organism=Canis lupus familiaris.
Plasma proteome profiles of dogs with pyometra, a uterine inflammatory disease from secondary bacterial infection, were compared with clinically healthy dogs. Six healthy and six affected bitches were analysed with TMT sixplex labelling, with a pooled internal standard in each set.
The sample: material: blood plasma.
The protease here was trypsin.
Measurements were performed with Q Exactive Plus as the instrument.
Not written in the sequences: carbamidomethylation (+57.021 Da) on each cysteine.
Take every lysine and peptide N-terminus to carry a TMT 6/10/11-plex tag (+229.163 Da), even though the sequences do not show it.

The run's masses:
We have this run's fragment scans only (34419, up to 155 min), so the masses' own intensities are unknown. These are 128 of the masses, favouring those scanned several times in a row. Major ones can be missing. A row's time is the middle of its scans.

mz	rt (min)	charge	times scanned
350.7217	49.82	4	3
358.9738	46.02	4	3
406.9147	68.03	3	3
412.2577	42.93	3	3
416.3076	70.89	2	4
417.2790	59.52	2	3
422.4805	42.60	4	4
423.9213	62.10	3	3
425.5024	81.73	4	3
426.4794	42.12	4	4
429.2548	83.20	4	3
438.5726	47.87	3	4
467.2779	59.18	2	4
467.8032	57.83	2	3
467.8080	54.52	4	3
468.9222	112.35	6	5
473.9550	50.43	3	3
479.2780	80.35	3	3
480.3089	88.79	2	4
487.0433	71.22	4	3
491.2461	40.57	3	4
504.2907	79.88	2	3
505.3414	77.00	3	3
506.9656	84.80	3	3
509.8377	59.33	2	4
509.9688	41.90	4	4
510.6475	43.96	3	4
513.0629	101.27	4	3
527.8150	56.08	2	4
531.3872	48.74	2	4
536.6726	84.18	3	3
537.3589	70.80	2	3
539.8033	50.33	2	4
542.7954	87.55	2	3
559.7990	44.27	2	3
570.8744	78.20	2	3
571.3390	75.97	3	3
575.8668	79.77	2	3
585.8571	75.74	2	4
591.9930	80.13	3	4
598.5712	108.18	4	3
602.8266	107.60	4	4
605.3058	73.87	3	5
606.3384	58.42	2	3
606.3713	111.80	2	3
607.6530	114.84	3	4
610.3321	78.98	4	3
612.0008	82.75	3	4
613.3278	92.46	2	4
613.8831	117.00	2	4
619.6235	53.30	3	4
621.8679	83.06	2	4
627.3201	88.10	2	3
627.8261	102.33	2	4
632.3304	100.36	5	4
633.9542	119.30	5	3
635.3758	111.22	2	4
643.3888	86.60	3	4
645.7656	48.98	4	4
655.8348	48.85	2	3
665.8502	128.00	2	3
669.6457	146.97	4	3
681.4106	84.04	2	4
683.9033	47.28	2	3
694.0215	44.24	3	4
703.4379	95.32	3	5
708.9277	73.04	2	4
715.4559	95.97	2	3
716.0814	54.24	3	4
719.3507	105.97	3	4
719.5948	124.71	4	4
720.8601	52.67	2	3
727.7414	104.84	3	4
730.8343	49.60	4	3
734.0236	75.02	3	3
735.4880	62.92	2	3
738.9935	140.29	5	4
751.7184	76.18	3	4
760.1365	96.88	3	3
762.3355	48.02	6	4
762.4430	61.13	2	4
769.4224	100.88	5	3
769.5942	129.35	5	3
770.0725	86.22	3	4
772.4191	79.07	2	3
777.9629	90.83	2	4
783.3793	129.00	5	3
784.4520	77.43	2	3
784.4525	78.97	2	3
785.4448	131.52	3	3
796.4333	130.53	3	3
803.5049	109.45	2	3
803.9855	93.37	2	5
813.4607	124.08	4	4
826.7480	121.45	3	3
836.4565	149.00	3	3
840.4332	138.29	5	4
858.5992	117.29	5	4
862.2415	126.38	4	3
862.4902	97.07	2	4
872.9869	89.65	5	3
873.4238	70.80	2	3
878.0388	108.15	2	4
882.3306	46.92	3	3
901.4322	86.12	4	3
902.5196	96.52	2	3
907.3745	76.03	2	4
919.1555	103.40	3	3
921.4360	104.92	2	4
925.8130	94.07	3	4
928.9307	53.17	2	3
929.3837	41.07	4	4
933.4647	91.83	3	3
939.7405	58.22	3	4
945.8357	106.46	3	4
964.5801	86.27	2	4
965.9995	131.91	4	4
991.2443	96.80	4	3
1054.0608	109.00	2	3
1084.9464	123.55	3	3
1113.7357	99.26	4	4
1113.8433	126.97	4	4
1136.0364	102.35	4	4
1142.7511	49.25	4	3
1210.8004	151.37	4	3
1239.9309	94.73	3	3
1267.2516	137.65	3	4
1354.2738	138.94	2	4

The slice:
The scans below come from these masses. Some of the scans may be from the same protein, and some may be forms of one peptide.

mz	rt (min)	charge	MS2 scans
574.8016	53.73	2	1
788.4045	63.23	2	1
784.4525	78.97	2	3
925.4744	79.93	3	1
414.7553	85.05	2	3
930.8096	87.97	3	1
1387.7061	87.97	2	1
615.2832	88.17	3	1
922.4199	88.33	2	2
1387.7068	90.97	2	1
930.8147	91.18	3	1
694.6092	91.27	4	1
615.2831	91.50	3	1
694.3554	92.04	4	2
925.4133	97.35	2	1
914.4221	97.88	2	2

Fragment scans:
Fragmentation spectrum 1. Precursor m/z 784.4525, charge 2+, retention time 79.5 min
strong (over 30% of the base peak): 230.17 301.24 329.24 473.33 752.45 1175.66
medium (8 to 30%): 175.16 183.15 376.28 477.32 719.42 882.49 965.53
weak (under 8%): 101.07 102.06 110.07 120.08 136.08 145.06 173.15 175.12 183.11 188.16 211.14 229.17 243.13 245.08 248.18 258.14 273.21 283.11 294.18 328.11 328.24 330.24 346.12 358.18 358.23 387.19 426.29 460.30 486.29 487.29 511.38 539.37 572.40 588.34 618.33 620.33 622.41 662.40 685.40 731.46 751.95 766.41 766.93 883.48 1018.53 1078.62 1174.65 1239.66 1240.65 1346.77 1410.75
Assigned peaks: y1 +K at 376.28, y2 +T at 477.32, y4 +GQ at 662.40, y5 +G at 719.42, y6 +Y at 882.49, y9 +PIM[+15.9949] at 1239.66, b1 +V at 329.24, b2 +P at 426.29, b3 +I at 539.37, y2-NH3 at 460.30, y7-CH4SO at 965.53, y9-CH4SO at 1175.66, b4-CH4SO at 622.41, a1 at 301.24, a3 at 511.38, precursor-CH4SO++ at 752.45, int. PIM[+15.9949] at 358.18, Q immonium at 101.07, Y immonium at 136.08, cleaved tag at 230.17
Match: VPIM[+15.9949]YGGQTK
How sure: 99%
From: Joining chain of multimeric IgA and IgM (JCHAIN, A0A8C0Q3V1)

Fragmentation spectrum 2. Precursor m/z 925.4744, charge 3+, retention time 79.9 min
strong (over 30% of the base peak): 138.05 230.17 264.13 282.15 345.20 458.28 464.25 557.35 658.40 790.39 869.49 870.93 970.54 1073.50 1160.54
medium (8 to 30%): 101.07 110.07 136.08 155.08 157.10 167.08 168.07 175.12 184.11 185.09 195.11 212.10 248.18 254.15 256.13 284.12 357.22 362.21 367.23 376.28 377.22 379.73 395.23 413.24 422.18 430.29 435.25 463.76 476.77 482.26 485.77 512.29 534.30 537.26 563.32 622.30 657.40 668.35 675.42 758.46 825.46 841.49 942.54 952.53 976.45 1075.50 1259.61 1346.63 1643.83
Assigned peaks: y1 +R at 175.12, y3 +SC at 422.18, y5 +SI at 622.30, y7 +PA at 790.39, y9 +GE at 976.45, y10 +P at 1073.50, y10++ at 537.26, y11 +S at 1160.54, y12 +V at 1259.61, y13 +S at 1346.63, b1 +D at 345.20, b2 +I at 458.28, b3 +V at 557.35, a2 at 430.29, int. PAS at 256.13, int. PGE at 284.12, Q immonium at 101.07, cleaved tag at 230.17
Match: DIVMTQTPLSLSVSPGEPASISCR
How sure: 90%
From: Ig kappa chain V region GOM (P01618)

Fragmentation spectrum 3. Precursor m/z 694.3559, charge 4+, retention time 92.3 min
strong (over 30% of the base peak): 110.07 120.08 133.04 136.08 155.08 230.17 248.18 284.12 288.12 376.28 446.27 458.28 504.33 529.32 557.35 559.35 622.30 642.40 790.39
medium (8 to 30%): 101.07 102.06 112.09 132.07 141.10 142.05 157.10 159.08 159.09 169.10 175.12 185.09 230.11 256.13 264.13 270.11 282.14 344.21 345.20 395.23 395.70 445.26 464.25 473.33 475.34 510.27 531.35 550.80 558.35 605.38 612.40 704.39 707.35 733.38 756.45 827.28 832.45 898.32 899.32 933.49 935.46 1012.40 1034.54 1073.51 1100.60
Same neutral mass as scan 2, at another charge, but 12 min later. Shared peaks include scan 2's b1, b2, b3, y1, y5, y7 and y10.
Assigned peaks: y1 +R at 175.12, y5 at 622.30, y7 +PA at 790.39, y7++ at 395.70, y10 +PGE at 1073.51, b1 +D at 345.20, b2 +I at 458.28, b3 +V at 557.35, Q immonium at 101.07, E immonium at 102.06, R-NH3 immonium at 112.09, C(cam) immonium at 133.04, cleaved tag at 230.17
Match: DIVMTQTPLSLSVSPGEPASISCR
How sure: 65%
From: Ig kappa chain V region GOM (P01618), if the peptide is right

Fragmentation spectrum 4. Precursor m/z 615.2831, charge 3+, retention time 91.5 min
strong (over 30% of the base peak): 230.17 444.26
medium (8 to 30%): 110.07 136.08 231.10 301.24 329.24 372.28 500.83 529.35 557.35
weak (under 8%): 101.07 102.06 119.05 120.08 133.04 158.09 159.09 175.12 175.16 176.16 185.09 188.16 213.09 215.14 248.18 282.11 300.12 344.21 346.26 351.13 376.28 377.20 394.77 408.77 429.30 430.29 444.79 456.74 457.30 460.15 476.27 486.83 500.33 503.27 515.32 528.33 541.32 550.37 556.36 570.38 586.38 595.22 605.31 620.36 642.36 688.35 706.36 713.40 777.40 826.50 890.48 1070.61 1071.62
Assigned peaks: y2 +PD at 231.10, b1 +M[+15.9949] at 377.20, b2 +V at 476.27, b3 +E at 605.31, b4 +T at 706.36, b5 +A at 777.40, b6 +L at 890.48, y2-H2O at 213.09, b3-CH4SO at 541.32, b4-CH4SO at 642.36, b4-H2O at 688.35, b5-CH4SO at 713.40, E immonium at 102.06, C(cam) immonium at 133.04, Y immonium at 136.08, cleaved tag at 230.17
Match: M[+15.9949]VETALTPDSCYPD
How sure: 90%
From: Joining chain of multimeric IgA and IgM (JCHAIN, A0A8C0Q3V1)

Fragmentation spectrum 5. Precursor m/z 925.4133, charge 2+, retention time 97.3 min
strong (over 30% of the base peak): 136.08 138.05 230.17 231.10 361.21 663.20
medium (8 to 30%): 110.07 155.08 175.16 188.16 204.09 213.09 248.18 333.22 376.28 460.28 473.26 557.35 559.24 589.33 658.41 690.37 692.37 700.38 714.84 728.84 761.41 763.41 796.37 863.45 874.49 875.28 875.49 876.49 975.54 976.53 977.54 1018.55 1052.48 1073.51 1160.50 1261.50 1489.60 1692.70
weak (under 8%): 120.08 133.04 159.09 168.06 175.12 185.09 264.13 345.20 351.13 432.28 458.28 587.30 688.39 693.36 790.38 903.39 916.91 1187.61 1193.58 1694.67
Assigned peaks: nothing assigned
Match: no peptide assigned

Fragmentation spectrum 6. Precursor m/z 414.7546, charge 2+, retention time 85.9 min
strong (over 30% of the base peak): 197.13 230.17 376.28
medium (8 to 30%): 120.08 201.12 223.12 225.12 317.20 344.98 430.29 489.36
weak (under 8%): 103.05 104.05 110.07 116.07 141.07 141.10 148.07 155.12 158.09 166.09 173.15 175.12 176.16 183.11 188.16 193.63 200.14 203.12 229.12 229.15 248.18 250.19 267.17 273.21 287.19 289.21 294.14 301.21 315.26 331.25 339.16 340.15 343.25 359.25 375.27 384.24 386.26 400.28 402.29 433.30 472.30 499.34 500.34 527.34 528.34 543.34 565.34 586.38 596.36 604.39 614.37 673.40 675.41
Assigned peaks: nothing assigned
Match: no reliable match

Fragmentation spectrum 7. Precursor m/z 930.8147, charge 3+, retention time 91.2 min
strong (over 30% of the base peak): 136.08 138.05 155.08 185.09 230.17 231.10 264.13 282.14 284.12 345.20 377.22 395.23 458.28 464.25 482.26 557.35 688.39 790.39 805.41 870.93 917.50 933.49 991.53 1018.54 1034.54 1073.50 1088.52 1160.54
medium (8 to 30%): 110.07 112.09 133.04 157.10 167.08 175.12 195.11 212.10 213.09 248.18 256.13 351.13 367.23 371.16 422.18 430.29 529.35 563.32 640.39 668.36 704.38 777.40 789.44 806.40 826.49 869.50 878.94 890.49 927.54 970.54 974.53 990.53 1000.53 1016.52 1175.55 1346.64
Relative to scan 2, this peptide measures about 16.02 Da heavier. Shared peaks include that scan's b2, b3, y1, y3, y7, y10, y11 and y13.
Assigned peaks: y1 +R at 175.12, y3 +SC at 422.18, y7 at 790.39, y10 +PGE at 1073.50, y11 +S at 1160.54, y13 +SV at 1346.64, b1 +D at 345.20, b2 +I at 458.28, b3 +V at 557.35, b4 +M[+15.9949] at 704.38, b6 +TQ at 933.49, b7 +T at 1034.54, b4-CH4SO at 640.39, b6-CH4SO at 869.50, b7-CH4SO at 970.54, b7-H2O at 1016.52, a2 at 430.29, a3 at 529.35, int. PAS at 256.13, int. PGE at 284.12, int. SPGE at 371.16, R-NH3 immonium at 112.09, C(cam) immonium at 133.04, cleaved tag at 230.17
Match: DIVM[+15.9949]TQTPLSLSVSPGEPASISCR
How sure: 90%
Also possible: DIVMTQTP[+15.9949]LSLSVSPGEPASISCR (10%)
From: Ig kappa chain V region GOM (P01618)

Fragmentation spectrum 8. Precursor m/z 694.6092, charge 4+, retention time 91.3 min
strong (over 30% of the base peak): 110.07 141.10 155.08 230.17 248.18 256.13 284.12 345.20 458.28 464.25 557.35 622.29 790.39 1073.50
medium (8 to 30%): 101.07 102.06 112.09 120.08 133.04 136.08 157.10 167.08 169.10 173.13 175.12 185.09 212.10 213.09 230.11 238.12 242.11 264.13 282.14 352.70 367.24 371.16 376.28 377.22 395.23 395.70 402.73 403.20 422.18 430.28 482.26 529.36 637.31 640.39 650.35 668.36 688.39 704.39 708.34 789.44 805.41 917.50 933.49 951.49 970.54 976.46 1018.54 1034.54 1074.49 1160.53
Assigned peaks: y1 +R at 175.12, y3 +SC at 422.18, y5 +SI at 622.29, y7 +PA at 790.39, y7++ at 395.70, y9 +GE at 976.46, y10 +P at 1073.50, y11 +S at 1160.53, b1 +D at 345.20, b2 +I at 458.28, b3 +V at 557.35, b4 +M at 688.39, b5 +T at 789.44, b6 +Q at 917.50, b7 +T at 1018.54, a2 at 430.28, a3 at 529.36, int. PAS-H2O at 238.12, int. SPG at 242.11, int. PAS at 256.13, int. PGE at 284.12, int. SPGE at 371.16, Q immonium at 101.07, E immonium at 102.06, R-NH3 immonium at 112.09, C(cam) immonium at 133.04, cleaved tag at 230.17
Match: DIVMTQTPLSLSVSPGEPASISCR picked at isotope +1
How sure: 90%
From: Ig kappa chain V region GOM (P01618)

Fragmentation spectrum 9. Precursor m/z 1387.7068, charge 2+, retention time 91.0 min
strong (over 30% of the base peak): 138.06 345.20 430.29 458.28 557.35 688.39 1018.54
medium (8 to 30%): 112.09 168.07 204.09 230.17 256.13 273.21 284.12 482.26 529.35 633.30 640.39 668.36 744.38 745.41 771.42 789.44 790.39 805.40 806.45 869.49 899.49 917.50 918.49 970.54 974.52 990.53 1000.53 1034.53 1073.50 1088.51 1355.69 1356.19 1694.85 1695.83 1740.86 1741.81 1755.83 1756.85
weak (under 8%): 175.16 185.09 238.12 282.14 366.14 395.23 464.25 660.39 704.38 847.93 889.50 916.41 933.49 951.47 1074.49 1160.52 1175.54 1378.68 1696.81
Same neutral mass as scan 2, at another charge, but 11 min later. Recurring here: that scan's b1, b2, b3, y7, y10 and y11.
Assigned peaks: y7 at 790.39, y10 +PGE at 1073.50, y11 +S at 1160.52, b1 +D at 345.20, b2 +I at 458.28, b3 +V at 557.35, b4 +M at 688.39, b5 +T at 789.44, b6 +Q at 917.50, b7 +T at 1018.54, b5-H2O at 771.42, b6-H2O at 899.49, b7-H2O at 1000.53, a2 at 430.29, a3 at 529.35, a6 at 889.50, int. SP at 185.09, int. PAS-H2O at 238.12, int. PAS at 256.13, int. PGE at 284.12, R-NH3 immonium at 112.09, cleaved tag at 230.17
Match: DIVMTQTPLSLSVSPGEPASISCR
How sure: 90%
From: Ig kappa chain V region GOM (P01618)

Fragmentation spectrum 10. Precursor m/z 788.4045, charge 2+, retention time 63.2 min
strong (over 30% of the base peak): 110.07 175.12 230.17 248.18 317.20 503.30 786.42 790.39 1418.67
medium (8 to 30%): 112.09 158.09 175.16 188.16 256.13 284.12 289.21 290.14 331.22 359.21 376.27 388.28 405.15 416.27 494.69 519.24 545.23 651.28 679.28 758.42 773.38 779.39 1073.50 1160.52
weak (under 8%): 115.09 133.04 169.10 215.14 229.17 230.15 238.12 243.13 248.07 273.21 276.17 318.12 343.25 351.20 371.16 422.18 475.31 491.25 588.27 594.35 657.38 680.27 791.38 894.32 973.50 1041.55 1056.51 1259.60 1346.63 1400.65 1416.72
Against scan 2, this peptide measures about 1198.61 Da lighter. Recurring here: scan 2's y1, y3, y7, y10 and y12.
Assigned peaks: y1 +R at 175.12, y3 +SC at 422.18, y7 at 790.39, y10 +PGE at 1073.50, y12 +VS at 1259.60, b1 +S at 317.20, b2 +V at 416.27, b3 +S at 503.30, b5 +PG at 657.38, b6 +E at 786.42, b9 +PAS at 1041.55, y1-NH3 at 158.09, y2-NH3 at 318.12, y3-NH3 at 405.15, a1 at 289.21, a2 at 388.28, a3 at 475.31, a6 at 758.42, precursor-H2O++ at 779.39, int. PAS-H2O at 238.12, int. PAS at 256.13, int. PGE at 284.12, R-NH3 immonium at 112.09, C(cam) immonium at 133.04, cleaved tag at 230.17
Match: SVSPGEPASISCR
How sure: 99%
From: Ig kappa chain V region GOM (P01618)

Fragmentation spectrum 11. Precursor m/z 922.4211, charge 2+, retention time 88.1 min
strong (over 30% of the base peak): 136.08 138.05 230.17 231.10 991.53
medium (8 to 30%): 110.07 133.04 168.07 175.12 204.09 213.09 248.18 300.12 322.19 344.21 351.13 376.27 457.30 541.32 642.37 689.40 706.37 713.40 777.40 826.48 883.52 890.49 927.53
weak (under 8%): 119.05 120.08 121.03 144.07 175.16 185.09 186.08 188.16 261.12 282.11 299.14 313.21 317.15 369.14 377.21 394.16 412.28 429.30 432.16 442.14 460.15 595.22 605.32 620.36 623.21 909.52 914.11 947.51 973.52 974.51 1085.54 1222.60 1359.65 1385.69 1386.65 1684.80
Same neutral mass as scan 4, in a different charge state, but 3 min earlier. Shared peaks include scan 4's b1, b3, b4, b5, b6 and y2.
Assigned peaks: y2 +PD at 231.10, y3 +Y at 394.16, b1 +M[+15.9949] at 377.21, b3 +VE at 605.32, b4 +T at 706.37, b5 +A at 777.40, b6 +L at 890.49, b7 +T at 991.53, y2-H2O at 213.09, y5-H2O at 623.21, b2-CH4SO at 412.28, b3-CH4SO at 541.32, b4-CH4SO at 642.37, b5-CH4SO at 713.40, b6-CH4SO at 826.48, b7-CH4SO at 927.53, b7-H2O at 973.52, int. PDS-H2O at 282.11, int. PDS at 300.12, int. PDSC at 460.15, C(cam) immonium at 133.04, Y immonium at 136.08, cleaved tag at 230.17
Match: M[+15.9949]VETALTPDSCYPD
How sure: 99%
From: Joining chain of multimeric IgA and IgM (JCHAIN, A0A8C0Q3V1)

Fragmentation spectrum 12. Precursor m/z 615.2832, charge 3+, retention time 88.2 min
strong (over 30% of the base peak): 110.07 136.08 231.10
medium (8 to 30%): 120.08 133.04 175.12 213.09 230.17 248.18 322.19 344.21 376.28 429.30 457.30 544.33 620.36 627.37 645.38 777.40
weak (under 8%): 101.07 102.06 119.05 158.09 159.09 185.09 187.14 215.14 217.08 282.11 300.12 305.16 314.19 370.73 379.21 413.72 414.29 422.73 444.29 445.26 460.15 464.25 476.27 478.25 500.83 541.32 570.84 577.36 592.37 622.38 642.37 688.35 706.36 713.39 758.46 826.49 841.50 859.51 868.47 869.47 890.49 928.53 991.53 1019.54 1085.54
The same neutral mass as scan 11, at another charge and at about the same time. The peaks in common include that scan's b4, b5, b6, b7 and y2.
Assigned peaks: y2 +PD at 231.10, b2 +M[+15.9949]V at 476.27, b4 +ET at 706.36, b5 +A at 777.40, b6 +L at 890.49, b7 +T at 991.53, y2-H2O at 213.09, b3-CH4SO at 541.32, b4-CH4SO at 642.37, b4-H2O at 688.35, b6-CH4SO at 826.49, E immonium at 102.06, C(cam) immonium at 133.04, Y immonium at 136.08, cleaved tag at 230.17
Match: M[+15.9949]VETALTPDSCYPD
How sure: 90%
From: Joining chain of multimeric IgA and IgM (JCHAIN, A0A8C0Q3V1)

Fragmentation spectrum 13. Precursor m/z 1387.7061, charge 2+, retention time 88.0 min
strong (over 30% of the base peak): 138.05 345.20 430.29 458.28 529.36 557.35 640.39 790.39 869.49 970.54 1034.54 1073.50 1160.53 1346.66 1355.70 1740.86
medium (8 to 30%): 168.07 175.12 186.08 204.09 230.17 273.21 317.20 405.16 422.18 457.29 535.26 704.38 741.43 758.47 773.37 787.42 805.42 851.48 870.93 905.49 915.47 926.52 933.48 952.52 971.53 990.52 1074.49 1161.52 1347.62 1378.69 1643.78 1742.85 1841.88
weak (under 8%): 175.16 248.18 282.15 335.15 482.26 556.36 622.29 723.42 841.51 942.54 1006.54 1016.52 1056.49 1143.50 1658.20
The same precursor as scan 9, but 3 min earlier. Shared peaks include that scan's b1, b2, b3, y7, y10 and y11.
Assigned peaks: y1 +R at 175.12, y2 +C at 335.15, y3 +S at 422.18, y4 +I at 535.26, y5 +S at 622.29, y7 +PA at 790.39, y10 +PGE at 1073.50, y11 +S at 1160.53, b1 +D at 345.20, b2 +I at 458.28, b3 +V at 557.35, y3-NH3 at 405.16, y7-NH3 at 773.37, y10-NH3 at 1056.49, y11-NH3 at 1143.50, a1 at 317.20, a2 at 430.29, a3 at 529.36, precursor-H2O++ at 1378.69, cleaved tag at 230.17
Match: DIVMTQTPLSLSVSPGEPASISCR
How sure: 90%
From: Ig kappa chain V region GOM (P01618)

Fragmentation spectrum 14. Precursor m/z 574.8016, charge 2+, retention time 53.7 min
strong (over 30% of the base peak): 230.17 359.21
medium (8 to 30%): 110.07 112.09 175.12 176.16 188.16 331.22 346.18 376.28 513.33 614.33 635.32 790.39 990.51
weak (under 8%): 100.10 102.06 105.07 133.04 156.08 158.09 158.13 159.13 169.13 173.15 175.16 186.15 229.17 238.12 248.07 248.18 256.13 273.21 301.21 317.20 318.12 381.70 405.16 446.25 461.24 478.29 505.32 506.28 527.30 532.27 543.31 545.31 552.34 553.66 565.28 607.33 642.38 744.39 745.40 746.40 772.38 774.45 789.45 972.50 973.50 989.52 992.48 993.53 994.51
Compared with scan 10, the neutral mass is about 427.21 Da lighter. The peaks in common include scan 10's y1 and y7. Moved by the same mass: that scan's b6 to 359.21 (b1 here), b9 to 614.33 (b4 here).
Assigned peaks: y1 +R at 175.12, y7 at 790.39, b1 +E at 359.21, b3 +PA at 527.30, b4 +S at 614.33, y1-NH3 at 158.09, y2-NH3 at 318.12, y3-NH3 at 405.16, y7-H2O at 772.38, a1 at 331.22, int. PAS-H2O at 238.12, int. PAS at 256.13, E immonium at 102.06, R-NH3 immonium at 112.09, C(cam) immonium at 133.04, cleaved tag at 230.17
Match: EPASISCR
How sure: 90%
From: Ig kappa chain V region GOM (P01618)

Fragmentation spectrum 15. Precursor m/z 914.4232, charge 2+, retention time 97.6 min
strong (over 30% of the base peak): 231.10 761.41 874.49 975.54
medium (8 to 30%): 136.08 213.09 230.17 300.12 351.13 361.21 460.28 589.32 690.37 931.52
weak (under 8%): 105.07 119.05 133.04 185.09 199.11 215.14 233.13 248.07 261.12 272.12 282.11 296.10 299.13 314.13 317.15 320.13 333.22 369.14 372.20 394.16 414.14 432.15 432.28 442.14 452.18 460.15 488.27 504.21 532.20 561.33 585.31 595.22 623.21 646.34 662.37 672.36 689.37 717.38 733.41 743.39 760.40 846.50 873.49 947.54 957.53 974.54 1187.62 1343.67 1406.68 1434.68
Against scan 4, this peptide measures about 16.00 Da lighter. The peaks in common include that scan's y2. Moved by the same mass: scan 4's b1 to 361.21, b2 to 460.28, b3 to 589.32, b4 to 690.37, b5 to 761.41.
Assigned peaks: y2 +PD at 231.10, y3 +Y at 394.16, b1 +M at 361.21, b2 +V at 460.28, b3 +E at 589.32, b4 +T at 690.37, b5 +A at 761.41, b6 +L at 874.49, b7 +T at 975.54, b9 +PD at 1187.62, b11 +SC at 1434.68, y2-H2O at 213.09, y5-H2O at 623.21, b4-H2O at 672.36, b5-H2O at 743.39, b7-H2O at 957.53, a1 at 333.22, a2 at 432.28, a3 at 561.33, a4 at 662.37, a5 at 733.41, a6 at 846.50, a7 at 947.54, a11 at 1406.68, int. TP at 199.11, int. LT at 215.14, int. YP-CO at 233.13, int. SC at 248.07, int. YP at 261.12, int. PDS-H2O at 282.11, int. PDS at 300.12, int. TPD at 314.13, int. PDSC at 460.15, C(cam) immonium at 133.04, Y immonium at 136.08, cleaved tag at 230.17
Match: MVETALTPDSCYPD
How sure: 99%
From: Joining chain of multimeric IgA and IgM (JCHAIN, A0A8C0Q3V1)

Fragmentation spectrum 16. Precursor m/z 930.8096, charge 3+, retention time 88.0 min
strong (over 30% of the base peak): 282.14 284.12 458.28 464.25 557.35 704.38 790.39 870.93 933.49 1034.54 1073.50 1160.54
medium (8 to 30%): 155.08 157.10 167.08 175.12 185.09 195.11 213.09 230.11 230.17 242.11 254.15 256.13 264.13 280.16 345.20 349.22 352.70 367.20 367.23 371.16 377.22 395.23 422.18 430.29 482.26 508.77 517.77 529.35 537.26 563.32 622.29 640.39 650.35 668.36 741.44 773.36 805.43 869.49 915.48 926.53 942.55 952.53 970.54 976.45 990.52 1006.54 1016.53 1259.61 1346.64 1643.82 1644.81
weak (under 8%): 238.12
The same precursor as scan 7, but 3 min earlier. Recurring here: that scan's b6, b7, y1, y3, y7, y10, y11 and y13.
Assigned peaks: y1 +R at 175.12, y3 +SC at 422.18, y5 +SI at 622.29, y7 +PA at 790.39, y9 +GE at 976.45, y10 +P at 1073.50, y10++ at 537.26, y11 +S at 1160.54, y12 +V at 1259.61, y13 +S at 1346.64, b1 +D at 345.20, b2 +I at 458.28, b3 +V at 557.35, b4 +M[+15.9949] at 704.38, b5 +T at 805.43, b6 +Q at 933.49, b7 +T at 1034.54, y7-NH3 at 773.36, b4-CH4SO at 640.39, b5-CH4SO at 741.44, b6-CH4SO at 869.49, b6-H2O at 915.48, b7-CH4SO at 970.54, b7-H2O at 1016.53, a2 at 430.29, a3 at 529.35, a7 at 1006.54, int. PG at 155.08, int. SP-CO at 157.10, int. SP-H2O at 167.08, int. SP at 185.09, int. TQ at 230.11, int. PAS-H2O at 238.12, int. SPG at 242.11, int. PAS at 256.13, int. PGE at 284.12, int. SPGE at 371.16, cleaved tag at 230.17
Match: DIVM[+15.9949]TQTPLSLSVSPGEPASISCR
How sure: 99%
From: Ig kappa chain V region GOM (P01618)

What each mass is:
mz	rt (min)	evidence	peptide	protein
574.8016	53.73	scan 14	EPASISCR	Ig kappa chain V region GOM (P01618)
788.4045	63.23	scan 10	SVSPGEPASISCR	Ig kappa chain V region GOM (P01618)
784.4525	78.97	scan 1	VPIM[+15.9949]YGGQTK	JCHAIN
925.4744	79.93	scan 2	DIVMTQTPLSLSVSPGEPASISCR	Ig kappa chain V region GOM (P01618)
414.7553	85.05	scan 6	unknown	-
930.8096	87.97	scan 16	DIVM[+15.9949]TQTPLSLSVSPGEPASISCR	Ig kappa chain V region GOM (P01618)
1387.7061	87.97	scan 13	DIVMTQTPLSLSVSPGEPASISCR	Ig kappa chain V region GOM (P01618)
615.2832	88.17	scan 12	M[+15.9949]VETALTPDSCYPD	JCHAIN
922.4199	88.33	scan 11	M[+15.9949]VETALTPDSCYPD	JCHAIN
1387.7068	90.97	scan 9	DIVMTQTPLSLSVSPGEPASISCR	Ig kappa chain V region GOM (P01618)
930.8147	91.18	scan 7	DIVM[+15.9949]TQTPLSLSVSPGEPASISCR (site uncertain)	Ig kappa chain V region GOM (P01618)
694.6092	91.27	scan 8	DIVMTQTPLSLSVSPGEPASISCR picked at isotope +1	Ig kappa chain V region GOM (P01618)
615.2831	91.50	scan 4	M[+15.9949]VETALTPDSCYPD	JCHAIN
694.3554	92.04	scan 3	DIVMTQTPLSLSVSPGEPASISCR (uncertain)	Ig kappa chain V region GOM (P01618), if the peptide is right
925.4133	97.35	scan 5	unknown	-
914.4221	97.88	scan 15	MVETALTPDSCYPD	JCHAIN

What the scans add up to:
- Scans 1, 4, 11, 12 and 15: 2 peptides of Joining chain of multimeric IgA and IgM (JCHAIN, A0A8C0Q3V1). These scans cover residues 136-159 of its 159 residues.
- Scans 2, 7, 8, 9, 10, 13, 14 and 16: 3 peptides of Ig kappa chain V region GOM (P01618). These scans cover residues 1-24 of its 108 residues. Scan 3 may belong here too.